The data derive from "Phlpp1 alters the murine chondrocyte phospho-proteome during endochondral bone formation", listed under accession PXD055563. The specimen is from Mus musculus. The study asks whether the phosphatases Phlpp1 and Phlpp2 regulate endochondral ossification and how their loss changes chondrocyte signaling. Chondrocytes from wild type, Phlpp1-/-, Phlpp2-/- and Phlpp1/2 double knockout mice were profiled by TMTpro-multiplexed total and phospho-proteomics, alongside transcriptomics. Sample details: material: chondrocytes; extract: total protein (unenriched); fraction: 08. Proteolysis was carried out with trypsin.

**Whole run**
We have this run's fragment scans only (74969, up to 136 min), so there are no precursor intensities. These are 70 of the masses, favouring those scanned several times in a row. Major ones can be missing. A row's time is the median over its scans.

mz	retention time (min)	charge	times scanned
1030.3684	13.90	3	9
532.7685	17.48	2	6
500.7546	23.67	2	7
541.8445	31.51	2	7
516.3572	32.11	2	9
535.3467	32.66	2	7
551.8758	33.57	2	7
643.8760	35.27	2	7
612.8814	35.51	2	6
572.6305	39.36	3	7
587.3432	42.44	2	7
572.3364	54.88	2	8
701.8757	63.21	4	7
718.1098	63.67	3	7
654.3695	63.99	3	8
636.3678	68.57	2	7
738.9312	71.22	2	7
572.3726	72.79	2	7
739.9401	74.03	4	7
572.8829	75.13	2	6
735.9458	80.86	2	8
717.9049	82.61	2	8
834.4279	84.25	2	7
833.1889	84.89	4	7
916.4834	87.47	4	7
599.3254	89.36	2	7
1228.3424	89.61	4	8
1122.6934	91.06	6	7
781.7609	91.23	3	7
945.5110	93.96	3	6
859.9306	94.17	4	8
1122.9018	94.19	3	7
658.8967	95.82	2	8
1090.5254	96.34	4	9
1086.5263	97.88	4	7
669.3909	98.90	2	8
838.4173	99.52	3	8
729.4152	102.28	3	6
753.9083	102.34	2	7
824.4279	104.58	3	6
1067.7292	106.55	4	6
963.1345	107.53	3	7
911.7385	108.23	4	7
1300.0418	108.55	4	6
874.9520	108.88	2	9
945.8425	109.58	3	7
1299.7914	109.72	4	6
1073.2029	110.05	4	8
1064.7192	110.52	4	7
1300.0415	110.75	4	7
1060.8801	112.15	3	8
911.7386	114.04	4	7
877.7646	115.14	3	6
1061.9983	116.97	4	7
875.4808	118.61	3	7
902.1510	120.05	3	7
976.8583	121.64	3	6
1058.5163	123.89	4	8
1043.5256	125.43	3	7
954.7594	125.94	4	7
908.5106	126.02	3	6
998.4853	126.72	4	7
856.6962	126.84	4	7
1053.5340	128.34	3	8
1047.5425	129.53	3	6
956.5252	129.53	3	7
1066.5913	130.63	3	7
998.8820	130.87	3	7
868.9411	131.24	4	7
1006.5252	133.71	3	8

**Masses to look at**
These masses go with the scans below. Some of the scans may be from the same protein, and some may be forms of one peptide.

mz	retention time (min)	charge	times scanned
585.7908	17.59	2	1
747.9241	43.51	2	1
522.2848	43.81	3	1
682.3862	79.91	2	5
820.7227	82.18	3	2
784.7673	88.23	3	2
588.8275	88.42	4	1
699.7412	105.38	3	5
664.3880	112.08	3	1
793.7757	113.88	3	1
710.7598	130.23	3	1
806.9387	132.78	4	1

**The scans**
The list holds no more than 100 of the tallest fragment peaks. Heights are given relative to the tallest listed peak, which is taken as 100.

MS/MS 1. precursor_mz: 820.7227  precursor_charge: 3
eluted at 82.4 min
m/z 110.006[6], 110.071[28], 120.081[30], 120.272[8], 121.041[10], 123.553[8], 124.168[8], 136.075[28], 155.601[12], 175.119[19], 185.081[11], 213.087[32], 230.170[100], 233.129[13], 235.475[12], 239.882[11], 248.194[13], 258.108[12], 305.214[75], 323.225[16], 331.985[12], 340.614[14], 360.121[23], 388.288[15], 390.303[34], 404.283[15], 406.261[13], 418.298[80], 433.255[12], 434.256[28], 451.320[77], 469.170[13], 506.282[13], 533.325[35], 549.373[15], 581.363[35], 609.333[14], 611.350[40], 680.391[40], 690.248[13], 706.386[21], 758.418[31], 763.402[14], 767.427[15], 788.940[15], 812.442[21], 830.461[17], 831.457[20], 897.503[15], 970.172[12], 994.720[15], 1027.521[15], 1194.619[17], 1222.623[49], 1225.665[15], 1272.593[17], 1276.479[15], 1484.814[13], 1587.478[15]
Match: [+304.2071]-EVFSSSDTDPDM[+15.9949]AFC[+57.0215]K[+304.2071]
Probability correct: 99%
Lower-ranked matches: none
Protein: Multifunctional procollagen lysine hydroxylase and glycosyltransferase LH3 (Plod3, Q9R0E1)
Annotated peaks: 451.320 = y1; 305.214 = intact tag; 611.350 = y2; 680.391 = b3; 533.325 = b2; 758.418 = y3; 120.081 = immonium F; 434.256 = b1; 360.121 = internal PDM[+15.9949]; 1272.593 = b9; 767.427 = b4; 1027.521 = y6-CH4SO; 406.261 = a1

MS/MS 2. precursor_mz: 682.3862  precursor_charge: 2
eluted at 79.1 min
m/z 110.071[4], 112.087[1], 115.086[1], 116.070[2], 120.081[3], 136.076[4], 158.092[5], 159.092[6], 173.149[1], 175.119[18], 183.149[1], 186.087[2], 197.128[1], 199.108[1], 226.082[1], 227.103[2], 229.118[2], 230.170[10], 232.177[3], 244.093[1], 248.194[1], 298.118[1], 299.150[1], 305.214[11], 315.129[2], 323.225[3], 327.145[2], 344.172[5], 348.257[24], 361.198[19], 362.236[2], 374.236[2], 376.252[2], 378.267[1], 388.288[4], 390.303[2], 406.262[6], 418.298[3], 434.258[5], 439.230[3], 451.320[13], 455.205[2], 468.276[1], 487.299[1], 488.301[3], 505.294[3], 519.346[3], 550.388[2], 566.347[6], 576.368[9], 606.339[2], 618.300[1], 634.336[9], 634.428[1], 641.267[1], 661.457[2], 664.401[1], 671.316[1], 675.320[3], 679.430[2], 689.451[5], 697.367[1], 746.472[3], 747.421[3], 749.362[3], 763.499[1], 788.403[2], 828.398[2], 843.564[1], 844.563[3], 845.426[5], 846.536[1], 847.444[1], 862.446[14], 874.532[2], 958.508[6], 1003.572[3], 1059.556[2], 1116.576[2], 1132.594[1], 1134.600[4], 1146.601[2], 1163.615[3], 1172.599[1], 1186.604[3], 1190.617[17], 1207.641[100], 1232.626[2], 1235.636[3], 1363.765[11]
Match: [+304.2071]-TLGLGQEWR
Probability correct: 99%
Lower-ranked matches: none
Protein: Multifunctional procollagen lysine hydroxylase and glycosyltransferase LH3 (Plod3, Q9R0E1)
Annotated peaks: 361.198 = y2; 175.119 = y1; 305.214 = intact tag; 1363.765 = parent; 576.368 = b3; 159.092 = immonium W; 406.262 = b1; 958.508 = y8; 158.092 = y1-NH3; 344.172 = y2-NH3; 845.426 = y7; 689.451 = b4; 519.346 = b2; 675.320 = y5; 1003.572 = b7; 746.472 = b5; 874.532 = b6; 315.129 = internal GQE; 661.457 = a4; 828.398 = y7-NH3; 788.403 = y6; 846.536 = a6; 618.300 = y4; 378.267 = a1; 112.087 = immonium R-NH3
Looks chimeric with: [+304.2071]-EAELDMNEELDK[+304.2071] [z=3] - 451.320 = y1; 505.294 = b2; 566.347 = y2; 634.336 = b3; 679.430 = y3; 747.421 = b4; 862.446 = b5

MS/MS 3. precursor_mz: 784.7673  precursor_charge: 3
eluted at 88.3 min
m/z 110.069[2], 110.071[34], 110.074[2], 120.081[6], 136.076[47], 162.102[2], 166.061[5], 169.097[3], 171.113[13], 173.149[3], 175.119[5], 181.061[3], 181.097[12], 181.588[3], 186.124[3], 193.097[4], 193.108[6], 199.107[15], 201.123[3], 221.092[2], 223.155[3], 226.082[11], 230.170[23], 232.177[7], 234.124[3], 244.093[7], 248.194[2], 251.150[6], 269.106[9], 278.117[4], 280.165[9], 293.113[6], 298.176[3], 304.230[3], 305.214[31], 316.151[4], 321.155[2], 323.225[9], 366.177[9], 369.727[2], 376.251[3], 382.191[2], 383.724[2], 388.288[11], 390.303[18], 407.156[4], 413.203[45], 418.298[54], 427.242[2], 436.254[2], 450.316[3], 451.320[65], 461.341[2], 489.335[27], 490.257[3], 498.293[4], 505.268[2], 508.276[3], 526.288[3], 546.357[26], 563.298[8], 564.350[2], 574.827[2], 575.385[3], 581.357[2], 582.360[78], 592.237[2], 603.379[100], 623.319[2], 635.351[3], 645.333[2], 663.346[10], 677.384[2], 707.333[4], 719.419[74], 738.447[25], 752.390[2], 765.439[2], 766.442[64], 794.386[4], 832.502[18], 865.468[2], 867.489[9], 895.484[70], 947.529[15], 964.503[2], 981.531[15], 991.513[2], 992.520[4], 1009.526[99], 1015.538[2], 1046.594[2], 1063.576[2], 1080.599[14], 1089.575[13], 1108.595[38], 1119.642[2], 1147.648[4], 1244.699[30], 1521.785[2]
Match: [+304.2071]-LAGGYENVPTVDIHMK[+304.2071]
Probability correct: 99%
Lower-ranked matches: none
Protein: Multifunctional procollagen lysine hydroxylase and glycosyltransferase LH3 (Plod3, Q9R0E1)
Annotated peaks: 603.379 = b4; 1009.526 = b7; 582.360 = y2; 719.419 = y3; 895.484 = b6; 451.320 = y1; 766.442 = b5; 418.298 = b1; 136.076 = immonium Y; 413.203 = internal PTVD; 1108.595 = b8; 110.071 = immonium H; 305.214 = intact tag; 1244.699 = y8; 489.335 = b2; 546.357 = b3; 738.447 = a5; 390.303 = a1; 832.502 = y4; 947.529 = y5; 199.107 = internal PT; 981.531 = a7; 1080.599 = a8; 171.113 = internal PT-CO; 181.097 = internal PT-H2O; 226.082 = internal EN-H2O; 663.346 = internal PTVDIH; 867.489 = a6; 269.106 = internal HM; 366.177 = internal DIH; 280.165 = internal VPT-H2O; 244.093 = internal EN; 251.150 = internal IH; 293.113 = internal YE; 193.097 = internal GY-CO; 316.151 = internal TVD; 1147.648 = y7; 407.156 = internal YEN; 223.155 = internal IH-CO; 575.385 = a4; 526.288 = internal PTVDI; 298.176 = internal VPT; 201.123 = internal TV; 461.341 = a2; 382.191 = internal IHM; 1046.594 = y6; 991.513 = b7-H2O; 564.350 = y2-H2O; 221.092 = internal GY

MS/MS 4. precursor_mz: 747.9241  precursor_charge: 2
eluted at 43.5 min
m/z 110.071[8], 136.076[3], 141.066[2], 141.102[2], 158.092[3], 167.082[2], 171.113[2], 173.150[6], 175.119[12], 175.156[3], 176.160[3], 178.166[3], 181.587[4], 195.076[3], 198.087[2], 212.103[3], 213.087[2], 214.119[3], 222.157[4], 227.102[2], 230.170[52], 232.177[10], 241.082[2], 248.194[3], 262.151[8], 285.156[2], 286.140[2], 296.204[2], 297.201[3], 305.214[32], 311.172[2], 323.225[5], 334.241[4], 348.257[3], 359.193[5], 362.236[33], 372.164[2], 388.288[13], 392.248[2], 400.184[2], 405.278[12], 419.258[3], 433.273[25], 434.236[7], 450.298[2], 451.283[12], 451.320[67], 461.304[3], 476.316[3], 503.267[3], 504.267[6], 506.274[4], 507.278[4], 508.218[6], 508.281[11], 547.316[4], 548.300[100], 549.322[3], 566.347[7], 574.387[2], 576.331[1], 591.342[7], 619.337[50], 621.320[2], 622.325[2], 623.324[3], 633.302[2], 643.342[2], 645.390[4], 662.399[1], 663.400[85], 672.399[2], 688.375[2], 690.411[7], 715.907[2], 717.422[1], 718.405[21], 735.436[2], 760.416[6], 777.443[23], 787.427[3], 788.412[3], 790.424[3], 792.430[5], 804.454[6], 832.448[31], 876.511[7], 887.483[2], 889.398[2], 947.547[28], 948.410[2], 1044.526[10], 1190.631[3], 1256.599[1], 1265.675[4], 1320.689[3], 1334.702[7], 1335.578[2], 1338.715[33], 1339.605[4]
Match: [+304.2071]-GAN[+0.9840]AVNPDK[+304.2071]
Probability correct: 99%
Lower-ranked matches: none
Protein: Multifunctional procollagen lysine hydroxylase and glycosyltransferase LH3 (Plod3, Q9R0E1)
Annotated peaks: 548.300 = b3; 663.400 = y3; 451.320 = y1; 619.337 = b4; 362.236 = b1; 305.214 = intact tag; 832.448 = b6; 947.547 = y6; 433.273 = b2; 777.443 = y4; 718.405 = b5; 405.278 = a2; 1044.526 = b8; 591.342 = a4; 566.347 = y2; 876.511 = y5; 690.411 = a5; 804.454 = a6; 760.416 = y4-NH3; 645.390 = y3-H2O; 334.241 = a1; 549.322 = y2-NH3; 212.103 = internal NP; 214.119 = internal VN; 311.172 = internal VNP; 213.087 = internal PD; 286.140 = internal N[+0.9840]AV; 285.156 = internal AVN; 400.184 = internal N[+0.9840]AVN; 171.113 = internal AV

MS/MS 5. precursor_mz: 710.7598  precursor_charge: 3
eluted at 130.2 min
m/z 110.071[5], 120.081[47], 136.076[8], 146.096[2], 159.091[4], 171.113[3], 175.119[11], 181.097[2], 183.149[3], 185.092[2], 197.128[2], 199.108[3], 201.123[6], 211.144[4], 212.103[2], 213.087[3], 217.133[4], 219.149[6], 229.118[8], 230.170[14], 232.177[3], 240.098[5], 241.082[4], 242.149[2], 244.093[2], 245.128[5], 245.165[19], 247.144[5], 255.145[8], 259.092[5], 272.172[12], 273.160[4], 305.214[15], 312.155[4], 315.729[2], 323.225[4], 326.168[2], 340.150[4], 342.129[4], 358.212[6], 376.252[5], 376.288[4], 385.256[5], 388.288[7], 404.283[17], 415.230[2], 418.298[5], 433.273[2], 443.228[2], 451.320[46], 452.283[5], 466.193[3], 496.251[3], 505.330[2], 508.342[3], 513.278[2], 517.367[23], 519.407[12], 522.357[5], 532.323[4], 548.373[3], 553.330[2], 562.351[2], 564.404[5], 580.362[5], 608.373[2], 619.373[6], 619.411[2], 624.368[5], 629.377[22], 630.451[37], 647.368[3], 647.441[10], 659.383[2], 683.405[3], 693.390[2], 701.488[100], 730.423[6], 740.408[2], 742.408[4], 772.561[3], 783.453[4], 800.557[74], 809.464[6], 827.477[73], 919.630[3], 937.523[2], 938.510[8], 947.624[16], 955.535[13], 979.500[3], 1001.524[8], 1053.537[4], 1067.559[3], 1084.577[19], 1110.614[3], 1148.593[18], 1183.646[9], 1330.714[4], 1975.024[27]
Match: [+304.2071]-VLLAVFVEQPTPFLPR
Probability correct: 99%
Lower-ranked matches: none
Protein: Multifunctional procollagen lysine hydroxylase and glycosyltransferase LH3 (Plod3, Q9R0E1)
Annotated peaks: 701.488 = b4; 800.557 = b5; 827.477 = y7; 120.081 = immonium F; 630.451 = b3; 517.367 = b2; 629.377 = y5; 1084.577 = y9; 404.283 = b1; 947.624 = b6; 305.214 = intact tag; 955.535 = y8; 272.172 = y2; 175.119 = y1; 1183.646 = y10; 938.510 = y8-NH3; 229.118 = internal VE; 255.145 = y2-NH3; 219.149 = internal VF-CO; 809.464 = y7-H2O; 358.212 = internal PFL; 730.423 = y6; 201.123 = internal VE-CO; 247.144 = internal VF; 245.128 = internal PF; 385.256 = y3; 376.288 = a1; 217.133 = internal PF-CO; 1330.714 = y11; 532.323 = y4; 211.144 = internal LP; 183.149 = internal LP-CO; 1067.559 = y9-NH3; 199.108 = internal PT; 171.113 = internal AV; 772.561 = a5; 919.630 = a6; 443.228 = internal PTPF; 181.097 = internal PT-H2O; 937.523 = y8-H2O

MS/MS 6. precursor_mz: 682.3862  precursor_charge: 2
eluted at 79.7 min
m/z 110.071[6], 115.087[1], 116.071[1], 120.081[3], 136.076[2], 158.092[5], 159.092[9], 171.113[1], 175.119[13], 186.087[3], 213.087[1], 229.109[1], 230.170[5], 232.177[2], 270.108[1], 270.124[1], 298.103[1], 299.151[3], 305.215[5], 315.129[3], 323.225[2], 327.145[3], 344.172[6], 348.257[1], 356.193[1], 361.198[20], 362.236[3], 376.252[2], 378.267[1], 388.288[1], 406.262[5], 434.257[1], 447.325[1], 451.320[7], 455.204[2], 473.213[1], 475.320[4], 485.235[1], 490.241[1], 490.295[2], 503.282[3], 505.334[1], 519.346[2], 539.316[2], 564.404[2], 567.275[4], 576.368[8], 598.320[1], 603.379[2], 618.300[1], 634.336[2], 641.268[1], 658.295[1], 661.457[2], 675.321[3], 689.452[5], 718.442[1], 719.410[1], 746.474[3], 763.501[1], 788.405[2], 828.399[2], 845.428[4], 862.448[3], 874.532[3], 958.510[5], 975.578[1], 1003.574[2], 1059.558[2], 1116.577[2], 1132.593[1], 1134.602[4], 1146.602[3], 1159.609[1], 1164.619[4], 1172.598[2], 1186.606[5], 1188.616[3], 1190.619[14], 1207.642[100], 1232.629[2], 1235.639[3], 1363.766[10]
The same precursor as scan 2. Shared peaks include scan 2's b7, y1, y2, y4, y5, y6, y7 and y8.
Match: [+304.2071]-TLGLGQEWR
Probability correct: 99%
Lower-ranked matches: none
Protein: Multifunctional procollagen lysine hydroxylase and glycosyltransferase LH3 (Plod3, Q9R0E1)
Annotated peaks: 361.198 = y2; 175.119 = y1; 1363.766 = parent; 159.092 = immonium W; 576.368 = b3; 344.172 = y2-NH3; 158.092 = y1-NH3; 406.262 = b1; 305.215 = intact tag; 958.510 = y8; 689.452 = b4; 845.428 = y7; 746.474 = b5; 874.532 = b6; 315.129 = internal GQE; 675.321 = y5; 519.346 = b2; 828.399 = y7-NH3; 1003.574 = b7; 661.457 = a4; 788.405 = y6; 490.241 = y3; 473.213 = y3-NH3; 378.267 = a1; 658.295 = y5-NH3; 618.300 = y4; 356.193 = internal GLGQ; 975.578 = a7

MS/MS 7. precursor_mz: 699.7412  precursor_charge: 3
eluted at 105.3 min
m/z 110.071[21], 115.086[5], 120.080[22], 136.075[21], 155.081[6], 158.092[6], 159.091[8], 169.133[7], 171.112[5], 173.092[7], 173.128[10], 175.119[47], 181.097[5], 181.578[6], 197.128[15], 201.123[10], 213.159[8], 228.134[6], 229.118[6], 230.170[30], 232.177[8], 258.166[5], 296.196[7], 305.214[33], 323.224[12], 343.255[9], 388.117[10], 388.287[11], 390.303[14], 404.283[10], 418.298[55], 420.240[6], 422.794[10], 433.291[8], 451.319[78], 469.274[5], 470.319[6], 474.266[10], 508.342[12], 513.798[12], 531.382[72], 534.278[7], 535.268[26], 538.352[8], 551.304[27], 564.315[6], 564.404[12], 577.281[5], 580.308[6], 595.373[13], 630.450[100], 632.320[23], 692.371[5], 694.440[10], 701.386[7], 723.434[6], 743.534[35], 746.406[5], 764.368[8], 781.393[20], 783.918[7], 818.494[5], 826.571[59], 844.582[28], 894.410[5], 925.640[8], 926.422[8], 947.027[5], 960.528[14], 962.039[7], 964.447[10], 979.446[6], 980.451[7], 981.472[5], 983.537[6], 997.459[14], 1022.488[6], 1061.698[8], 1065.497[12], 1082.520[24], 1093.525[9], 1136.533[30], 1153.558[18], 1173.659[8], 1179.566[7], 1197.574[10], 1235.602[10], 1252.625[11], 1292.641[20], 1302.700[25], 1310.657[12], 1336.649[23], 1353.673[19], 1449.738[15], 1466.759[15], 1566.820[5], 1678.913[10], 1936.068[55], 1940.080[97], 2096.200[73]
Match: [+304.2071]-LLVITVATAETEGYRR picked at isotope +1
Probability correct: 99%
Lower-ranked matches: none
Protein: Multifunctional procollagen lysine hydroxylase and glycosyltransferase LH3 (Plod3, Q9R0E1)
Annotated peaks: 630.450 = b3; 2096.200 = parent; 531.382 = b2; 826.571 = b5-H2O; 418.298 = b1; 175.119 = y1; 743.534 = b4; 305.214 = intact tag; 1136.533 = y10-NH3; 844.582 = b5; 551.304 = y4; 1082.520 = y9; 1336.649 = y12-NH3; 136.075 = immonium Y; 781.393 = y6; 1353.673 = y12; 1153.558 = y10; 1449.738 = y13-NH3; 1466.759 = y13; 390.303 = a1; 1065.497 = y9-NH3; 1252.625 = y11; 1235.602 = y11-NH3; 964.447 = y8-NH3; 173.128 = internal TV-CO; 1678.913 = y15; 201.123 = internal TV; 764.368 = y6-NH3; 925.640 = b6-H2O; 213.159 = internal LV; 173.092 = internal AT; 534.278 = y4-NH3; 155.081 = internal AT-H2O; 158.092 = y1-NH3; 577.281 = y10^2+; 981.472 = y8; 171.112 = internal VA

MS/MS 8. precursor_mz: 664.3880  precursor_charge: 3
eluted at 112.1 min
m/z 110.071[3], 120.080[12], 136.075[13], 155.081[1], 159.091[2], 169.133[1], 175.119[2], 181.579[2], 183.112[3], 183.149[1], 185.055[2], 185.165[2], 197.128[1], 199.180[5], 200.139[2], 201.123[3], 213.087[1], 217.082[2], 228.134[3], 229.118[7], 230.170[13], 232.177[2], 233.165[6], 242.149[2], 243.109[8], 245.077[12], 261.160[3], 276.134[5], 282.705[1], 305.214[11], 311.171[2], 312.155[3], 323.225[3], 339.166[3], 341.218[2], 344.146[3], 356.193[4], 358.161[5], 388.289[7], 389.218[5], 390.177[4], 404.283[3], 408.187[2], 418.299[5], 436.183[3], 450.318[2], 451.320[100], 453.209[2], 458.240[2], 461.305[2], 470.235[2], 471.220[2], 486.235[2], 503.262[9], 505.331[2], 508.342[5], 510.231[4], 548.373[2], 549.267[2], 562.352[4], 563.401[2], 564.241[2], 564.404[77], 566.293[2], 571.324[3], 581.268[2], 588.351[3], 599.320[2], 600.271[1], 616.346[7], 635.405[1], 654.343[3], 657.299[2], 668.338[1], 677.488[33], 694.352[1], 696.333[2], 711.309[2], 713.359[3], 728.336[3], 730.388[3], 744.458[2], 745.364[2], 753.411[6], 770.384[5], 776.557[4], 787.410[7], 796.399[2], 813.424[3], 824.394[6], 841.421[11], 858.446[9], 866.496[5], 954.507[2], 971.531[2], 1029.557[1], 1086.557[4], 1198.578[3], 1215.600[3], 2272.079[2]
Match: IFQNLNGALDEVILK[+304.2071]
Probability correct: 99%
Lower-ranked matches: none
Protein: Multifunctional procollagen lysine hydroxylase and glycosyltransferase LH3 (Plod3, Q9R0E1)
Annotated peaks: 451.320 = y1; 564.404 = y2; 677.488 = y3; 120.080 = immonium F; 245.077 = internal DE; 841.421 = b8-NH3; 305.214 = intact tag; 858.446 = b8; 503.262 = b4; 243.109 = internal QN; 616.346 = b5; 229.118 = internal LD; 787.410 = b7; 233.165 = a2; 276.134 = internal FQ; 770.384 = b7-NH3; 389.218 = b3; 358.161 = internal LDE; 356.193 = internal QNL; 776.557 = y4; 390.177 = internal FQN; 1086.557 = b10; 261.160 = b2; 713.359 = b6-NH3; 1215.600 = b11; 201.123 = internal LD-CO; 730.388 = b6; 1198.578 = b11-NH3; 588.351 = a5; 344.146 = internal DEV; 228.134 = internal NL; 200.139 = internal NL-CO; 954.507 = b9-NH3; 971.531 = b9; 599.320 = b5-NH3; 217.082 = internal DE-CO; 470.235 = internal QNLN; 486.235 = b4-NH3; 242.149 = internal GAL; 282.705 = y2^2+

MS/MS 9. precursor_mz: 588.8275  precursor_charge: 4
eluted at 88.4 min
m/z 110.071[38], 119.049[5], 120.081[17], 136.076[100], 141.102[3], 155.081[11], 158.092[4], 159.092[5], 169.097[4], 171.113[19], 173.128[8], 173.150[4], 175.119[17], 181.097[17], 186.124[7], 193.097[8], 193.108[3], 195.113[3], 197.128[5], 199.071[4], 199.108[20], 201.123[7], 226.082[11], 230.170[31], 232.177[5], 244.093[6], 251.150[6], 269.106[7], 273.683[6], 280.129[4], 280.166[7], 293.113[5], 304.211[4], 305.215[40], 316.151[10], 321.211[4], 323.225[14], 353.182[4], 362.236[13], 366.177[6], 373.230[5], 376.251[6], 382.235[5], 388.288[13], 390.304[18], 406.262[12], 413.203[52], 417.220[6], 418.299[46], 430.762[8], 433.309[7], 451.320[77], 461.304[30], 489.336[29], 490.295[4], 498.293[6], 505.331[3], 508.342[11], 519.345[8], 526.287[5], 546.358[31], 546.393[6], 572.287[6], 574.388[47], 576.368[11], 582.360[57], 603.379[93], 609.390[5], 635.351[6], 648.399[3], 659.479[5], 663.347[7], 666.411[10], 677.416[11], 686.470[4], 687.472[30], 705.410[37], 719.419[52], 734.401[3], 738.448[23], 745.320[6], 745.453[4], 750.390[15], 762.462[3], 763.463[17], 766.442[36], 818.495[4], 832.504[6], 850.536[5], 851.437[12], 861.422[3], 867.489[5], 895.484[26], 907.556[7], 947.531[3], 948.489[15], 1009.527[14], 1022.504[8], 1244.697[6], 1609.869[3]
The same neutral mass as scan 3, in a different charge state and at about the same time. Recurring here: that scan's b6, b7, y1, y2, y3, y4, y5 and y8.
Match: [+304.2071]-LAGGYENVPTVDIHMK[+304.2071]
Probability correct: 99%
Lower-ranked matches: none
Protein: Multifunctional procollagen lysine hydroxylase and glycosyltransferase LH3 (Plod3, Q9R0E1)
Annotated peaks: 136.076 = immonium Y; 603.379 = b4; 451.320 = y1; 582.360 = y2; 413.203 = internal PTVD; 719.419 = y3; 418.299 = b1; 305.215 = intact tag; 110.071 = immonium H; 766.442 = b5; 546.358 = b3; 489.336 = b2; 895.484 = b6; 738.448 = a5; 199.108 = internal PT; 171.113 = internal PT-CO; 390.304 = a1; 181.097 = internal PT-H2O; 1009.527 = b7; 226.082 = internal EN-H2O; 316.151 = internal TVD; 173.128 = internal TV-CO; 201.123 = internal TV; 433.309 = y1-H2O; 663.347 = internal PTVDIH; 269.106 = internal HM; 1244.697 = y8; 251.150 = internal IH; 366.177 = internal DIH; 832.504 = y4; 244.093 = internal EN; 526.287 = internal PTVDI; 867.489 = a6; 293.113 = internal YE; 197.128 = internal VP; 947.531 = y5

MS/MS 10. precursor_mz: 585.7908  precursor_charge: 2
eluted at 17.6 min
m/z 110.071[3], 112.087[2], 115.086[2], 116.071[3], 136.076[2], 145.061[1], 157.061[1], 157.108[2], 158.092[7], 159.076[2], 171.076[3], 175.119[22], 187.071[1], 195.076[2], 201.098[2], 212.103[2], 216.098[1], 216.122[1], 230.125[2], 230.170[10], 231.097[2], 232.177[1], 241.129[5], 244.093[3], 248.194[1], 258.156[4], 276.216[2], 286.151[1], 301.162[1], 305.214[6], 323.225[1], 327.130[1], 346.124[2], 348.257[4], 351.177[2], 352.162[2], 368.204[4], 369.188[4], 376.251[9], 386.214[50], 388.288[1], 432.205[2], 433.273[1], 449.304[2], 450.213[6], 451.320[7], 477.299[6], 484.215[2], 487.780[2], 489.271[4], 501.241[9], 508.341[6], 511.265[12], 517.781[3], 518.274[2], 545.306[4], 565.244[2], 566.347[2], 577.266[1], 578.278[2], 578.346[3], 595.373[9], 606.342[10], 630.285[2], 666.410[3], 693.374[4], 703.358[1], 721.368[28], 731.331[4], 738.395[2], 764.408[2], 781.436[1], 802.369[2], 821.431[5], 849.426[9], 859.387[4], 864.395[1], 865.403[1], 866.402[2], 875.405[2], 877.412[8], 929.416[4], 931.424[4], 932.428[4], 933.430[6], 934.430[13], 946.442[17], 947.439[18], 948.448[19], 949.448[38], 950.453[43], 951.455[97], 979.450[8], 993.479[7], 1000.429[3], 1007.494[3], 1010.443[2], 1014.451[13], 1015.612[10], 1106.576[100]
Match: [+304.2071]-ATEDQM[+15.9949]R
Probability correct: 99%
Lower-ranked matches: none
Protein: Vacuolar protein sorting-associated protein 16 homolog (Vps16, Q920Q4)
Annotated peaks: 386.214 = y3-CH4SO; 721.368 = b4; 175.119 = y1; 606.342 = b3; 376.251 = b1; 849.426 = b5; 501.241 = y4-CH4SO; 158.092 = y1-NH3; 477.299 = b2; 305.214 = intact tag; 450.213 = y3; 821.431 = a5; 731.331 = y6-CH4SO; 258.156 = y2-CH4SO; 348.257 = a1; 693.374 = a4; 578.346 = a3; 112.087 = immonium R-NH3; 565.244 = y4; 432.205 = y3-H2O; 630.285 = y5-CH4SO; 157.108 = y1-H2O; 449.304 = a2; 703.358 = b4-H2O

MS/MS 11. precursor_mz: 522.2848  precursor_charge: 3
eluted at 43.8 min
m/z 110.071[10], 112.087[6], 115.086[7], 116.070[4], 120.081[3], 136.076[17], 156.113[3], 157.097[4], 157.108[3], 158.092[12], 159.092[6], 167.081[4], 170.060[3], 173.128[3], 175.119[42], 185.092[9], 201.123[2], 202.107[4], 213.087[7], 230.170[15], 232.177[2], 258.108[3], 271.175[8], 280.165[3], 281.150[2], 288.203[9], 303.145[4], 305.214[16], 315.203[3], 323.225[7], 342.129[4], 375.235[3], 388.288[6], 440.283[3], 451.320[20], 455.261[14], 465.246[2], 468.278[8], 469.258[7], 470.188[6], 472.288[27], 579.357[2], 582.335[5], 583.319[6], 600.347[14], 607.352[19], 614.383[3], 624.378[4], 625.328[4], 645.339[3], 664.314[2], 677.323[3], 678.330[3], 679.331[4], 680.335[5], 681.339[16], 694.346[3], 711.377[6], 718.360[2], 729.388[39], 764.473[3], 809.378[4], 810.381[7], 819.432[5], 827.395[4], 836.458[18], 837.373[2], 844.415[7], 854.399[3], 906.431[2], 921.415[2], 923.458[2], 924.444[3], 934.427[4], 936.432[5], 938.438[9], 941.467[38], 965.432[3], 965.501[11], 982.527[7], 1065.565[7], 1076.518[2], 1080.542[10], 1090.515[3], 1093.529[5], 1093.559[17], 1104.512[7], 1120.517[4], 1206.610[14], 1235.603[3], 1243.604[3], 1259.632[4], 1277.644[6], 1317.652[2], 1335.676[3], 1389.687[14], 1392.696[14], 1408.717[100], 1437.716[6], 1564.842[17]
Match: [+304.2071]-YRPDEQPSLR
Probability correct: 99%
Lower-ranked matches: none
Protein: Multifunctional procollagen lysine hydroxylase and glycosyltransferase LH3 (Plod3, Q9R0E1)
Annotated peaks: 175.119 = y1; 729.388 = y6; 941.467 = y8; 472.288 = y4; 607.352 = b2-NH3; 836.458 = b4; 1564.842 = parent; 136.076 = immonium Y; 1093.559 = b6; 305.214 = intact tag; 455.261 = y4-NH3; 600.347 = y5; 158.092 = y1-NH3; 965.501 = b5; 1080.542 = y9-NH3; 185.092 = internal PS; 288.203 = y2; 468.278 = b1; 271.175 = y2-NH3; 213.087 = internal PD; 844.415 = y7; 1065.565 = a6; 711.377 = y6-H2O; 1277.644 = b8; 470.188 = internal PDEQ; 583.319 = y5-NH3; 112.087 = immonium R-NH3; 582.335 = y5-H2O; 819.432 = b4-NH3; 624.378 = b2; 1259.632 = b8-H2O; 157.097 = internal PS-CO; 342.129 = internal PDE; 167.081 = internal PS-H2O; 827.395 = y7-NH3; 173.128 = internal SL-CO; 375.235 = y3; 924.444 = y8-NH3; 157.108 = y1-H2O; 440.283 = a1; 258.108 = internal EQ; 923.458 = y8-H2O; 201.123 = internal SL

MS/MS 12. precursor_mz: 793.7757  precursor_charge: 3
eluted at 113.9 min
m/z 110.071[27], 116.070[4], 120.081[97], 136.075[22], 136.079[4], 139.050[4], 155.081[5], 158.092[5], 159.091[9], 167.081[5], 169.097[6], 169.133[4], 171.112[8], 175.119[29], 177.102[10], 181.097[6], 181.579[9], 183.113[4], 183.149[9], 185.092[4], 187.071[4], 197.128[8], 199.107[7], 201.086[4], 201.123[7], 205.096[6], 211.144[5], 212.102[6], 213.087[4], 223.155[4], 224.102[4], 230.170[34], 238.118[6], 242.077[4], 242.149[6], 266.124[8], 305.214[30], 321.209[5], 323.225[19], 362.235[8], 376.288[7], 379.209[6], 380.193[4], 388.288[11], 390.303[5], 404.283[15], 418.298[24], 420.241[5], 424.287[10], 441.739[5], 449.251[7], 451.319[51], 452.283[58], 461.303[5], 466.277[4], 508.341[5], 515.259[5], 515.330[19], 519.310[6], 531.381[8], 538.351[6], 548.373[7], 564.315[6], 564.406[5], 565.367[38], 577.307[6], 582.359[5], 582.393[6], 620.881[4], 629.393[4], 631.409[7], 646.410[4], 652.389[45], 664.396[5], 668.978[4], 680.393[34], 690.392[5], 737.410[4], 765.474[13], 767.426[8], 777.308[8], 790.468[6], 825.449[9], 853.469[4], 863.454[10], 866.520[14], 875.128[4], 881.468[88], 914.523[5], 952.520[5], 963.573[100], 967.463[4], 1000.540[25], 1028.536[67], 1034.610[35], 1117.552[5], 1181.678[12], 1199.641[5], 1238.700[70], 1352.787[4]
Match: [+304.2071]-FLN[+0.9840]SGGFIGFAPTIHQIVR
Probability correct: 99%
Lower-ranked matches: none
Protein: Multifunctional procollagen lysine hydroxylase and glycosyltransferase LH3 (Plod3, Q9R0E1)
Annotated peaks: 963.573 = y8; 120.081 = immonium F; 881.468 = b6; 1238.700 = y11; 1028.536 = b7; 452.283 = b1; 652.389 = y5; 565.367 = b2; 1034.610 = y9; 680.393 = b3; 305.214 = intact tag; 175.119 = y1; 110.071 = immonium H; 1000.540 = a7; 515.330 = y4; 866.520 = y7; 765.474 = y6; 1181.678 = y10; 177.102 = internal GF-CO; 424.287 = a1; 863.454 = b6-H2O; 171.112 = internal IG; 266.124 = internal HQ; 767.426 = b4; 199.107 = internal PT; 449.251 = internal PTIH; 205.096 = internal GF; 181.097 = internal PT-H2O; 242.149 = internal QI; 379.209 = internal IHQ; 577.307 = internal PTIHQ; 169.097 = internal AP; 158.092 = y1-NH3; 690.392 = internal PTIHQI; 853.469 = a6

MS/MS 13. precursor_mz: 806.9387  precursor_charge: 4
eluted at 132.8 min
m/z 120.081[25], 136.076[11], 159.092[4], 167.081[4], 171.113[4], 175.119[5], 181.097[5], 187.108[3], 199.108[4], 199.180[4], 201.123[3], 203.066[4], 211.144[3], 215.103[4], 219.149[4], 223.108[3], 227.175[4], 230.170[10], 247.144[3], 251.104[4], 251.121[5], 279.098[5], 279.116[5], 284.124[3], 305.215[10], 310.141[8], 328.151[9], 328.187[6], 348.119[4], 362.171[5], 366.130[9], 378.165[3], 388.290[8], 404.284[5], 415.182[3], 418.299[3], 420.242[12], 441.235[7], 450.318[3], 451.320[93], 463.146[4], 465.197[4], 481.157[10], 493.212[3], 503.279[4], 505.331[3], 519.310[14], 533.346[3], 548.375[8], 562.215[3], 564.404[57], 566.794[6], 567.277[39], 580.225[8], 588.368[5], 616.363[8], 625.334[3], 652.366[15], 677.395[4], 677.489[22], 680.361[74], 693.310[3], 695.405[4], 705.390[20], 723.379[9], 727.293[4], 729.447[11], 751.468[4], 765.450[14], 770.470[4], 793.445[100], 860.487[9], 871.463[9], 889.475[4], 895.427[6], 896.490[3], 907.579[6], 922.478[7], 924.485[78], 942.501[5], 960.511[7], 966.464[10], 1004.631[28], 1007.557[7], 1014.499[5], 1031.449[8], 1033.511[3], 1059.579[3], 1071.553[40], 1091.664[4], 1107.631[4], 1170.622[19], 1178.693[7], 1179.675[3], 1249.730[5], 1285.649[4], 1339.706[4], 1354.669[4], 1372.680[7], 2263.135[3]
Match: [+304.2071]-DM[+15.9949]IIMFVDSYDVILASSPTELLK[+304.2071]
Probability correct: 99%
Lower-ranked matches: none
Protein: Multifunctional procollagen lysine hydroxylase and glycosyltransferase LH3 (Plod3, Q9R0E1)
Annotated peaks: 793.445 = b4; 451.320 = y1; 924.485 = b5; 680.361 = b3; 564.404 = y2; 1071.553 = b6; 567.277 = b2; 1004.631 = y6; 120.081 = immonium F; 677.489 = y3; 1170.622 = b7; 652.366 = a3; 765.450 = a4; 420.242 = b1; 136.076 = immonium Y; 729.447 = y11-H2O^2+; 305.215 = intact tag; 481.157 = internal DSYD; 328.151 = internal PTE; 860.487 = b5-CH4SO; 366.130 = internal DSY; 616.363 = y9-H2O^2+; 310.141 = internal PTE-H2O; 1178.693 = y8; 1007.557 = b6-CH4SO; 441.235 = internal PTEL; 1372.680 = b9; 907.579 = y5; 328.187 = internal DVI; 362.171 = internal FVD; 1249.730 = y9; 251.121 = internal MF-CO; 181.097 = internal PT-H2O; 279.098 = internal YD; 279.116 = internal MF; 1091.664 = y7; 171.113 = internal PT-CO; 199.108 = internal PT; 199.180 = internal II-CO; 227.175 = internal II; 348.119 = internal DSY-H2O; 215.103 = internal VD; 251.104 = internal SY; 503.279 = b2-CH4SO; 219.149 = internal FV-CO; 1285.649 = b8; 203.066 = internal DS; 465.197 = internal VDSY; 1354.669 = b9-H2O; 493.212 = internal MFVD; 223.108 = internal SY-CO; 187.108 = internal VD-CO; 896.490 = a5; 415.182 = internal SPTE; 247.144 = internal FV; 378.165 = internal YDV

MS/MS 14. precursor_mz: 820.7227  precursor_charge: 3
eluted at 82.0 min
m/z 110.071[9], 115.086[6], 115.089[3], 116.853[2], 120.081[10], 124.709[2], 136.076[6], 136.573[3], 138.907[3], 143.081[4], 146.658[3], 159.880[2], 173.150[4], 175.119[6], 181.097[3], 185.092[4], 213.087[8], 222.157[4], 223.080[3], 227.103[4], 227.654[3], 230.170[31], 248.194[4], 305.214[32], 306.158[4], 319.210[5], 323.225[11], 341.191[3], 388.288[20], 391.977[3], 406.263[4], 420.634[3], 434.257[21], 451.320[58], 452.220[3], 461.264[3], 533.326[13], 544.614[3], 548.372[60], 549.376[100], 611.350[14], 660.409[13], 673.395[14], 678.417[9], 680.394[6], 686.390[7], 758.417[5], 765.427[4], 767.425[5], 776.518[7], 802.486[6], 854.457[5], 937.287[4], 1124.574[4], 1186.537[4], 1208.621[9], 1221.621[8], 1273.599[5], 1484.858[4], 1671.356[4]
The same precursor as scan 1 and at about the same time. Recurring here: that scan's b1, b2, b3, b4, y1, y2 and y3.
Match: [+304.2071]-EVFSSSDTDPDM[+15.9949]AFC[+57.0215]K[+304.2071]
Probability correct: 99%
Lower-ranked matches: none
Protein: Multifunctional procollagen lysine hydroxylase and glycosyltransferase LH3 (Plod3, Q9R0E1)
Annotated peaks: 451.320 = y1; 305.214 = intact tag; 434.257 = b1; 611.350 = y2; 533.326 = b2; 120.081 = immonium F; 680.394 = b3; 854.457 = b5; 758.417 = y3; 767.425 = b4; 1124.574 = y7-CH4SO; 406.263 = a1

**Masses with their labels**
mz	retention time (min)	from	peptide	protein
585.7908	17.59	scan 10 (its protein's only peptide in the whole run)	[+304.2071]-ATEDQM[+15.9949]R	Vps16 (rests on one peptide)
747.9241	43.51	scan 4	[+304.2071]-GAN[+0.9840]AVNPDK[+304.2071]	Plod3
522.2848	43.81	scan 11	[+304.2071]-YRPDEQPSLR	Plod3
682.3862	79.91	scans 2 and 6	[+304.2071]-TLGLGQEWR	Plod3
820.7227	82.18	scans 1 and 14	[+304.2071]-EVFSSSDTDPDM[+15.9949]AFC[+57.0215]K[+304.2071]	Plod3
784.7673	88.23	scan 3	[+304.2071]-LAGGYENVPTVDIHMK[+304.2071]	Plod3
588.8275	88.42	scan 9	[+304.2071]-LAGGYENVPTVDIHMK[+304.2071]	Plod3
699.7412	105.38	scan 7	[+304.2071]-LLVITVATAETEGYRR picked at isotope +1	Plod3
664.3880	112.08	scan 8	IFQNLNGALDEVILK[+304.2071]	Plod3
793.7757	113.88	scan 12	[+304.2071]-FLN[+0.9840]SGGFIGFAPTIHQIVR	Plod3
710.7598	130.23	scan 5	[+304.2071]-VLLAVFVEQPTPFLPR	Plod3
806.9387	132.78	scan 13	[+304.2071]-DM[+15.9949]IIMFVDSYDVILASSPTELLK[+304.2071]	Plod3

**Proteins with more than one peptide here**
- Scans 1, 2, 3, 4, 5, 6, 7, 8, 9, 11, 12, 13 and 14: 10 peptides of Multifunctional procollagen lysine hydroxylase and glycosyltransferase LH3 (Plod3, Q9R0E1). These scans cover residues 33-57, 71-79, 108-130, 166-184, 221-235, 301-316, 483-498, 603-618 and 659-668 of its 741 residues.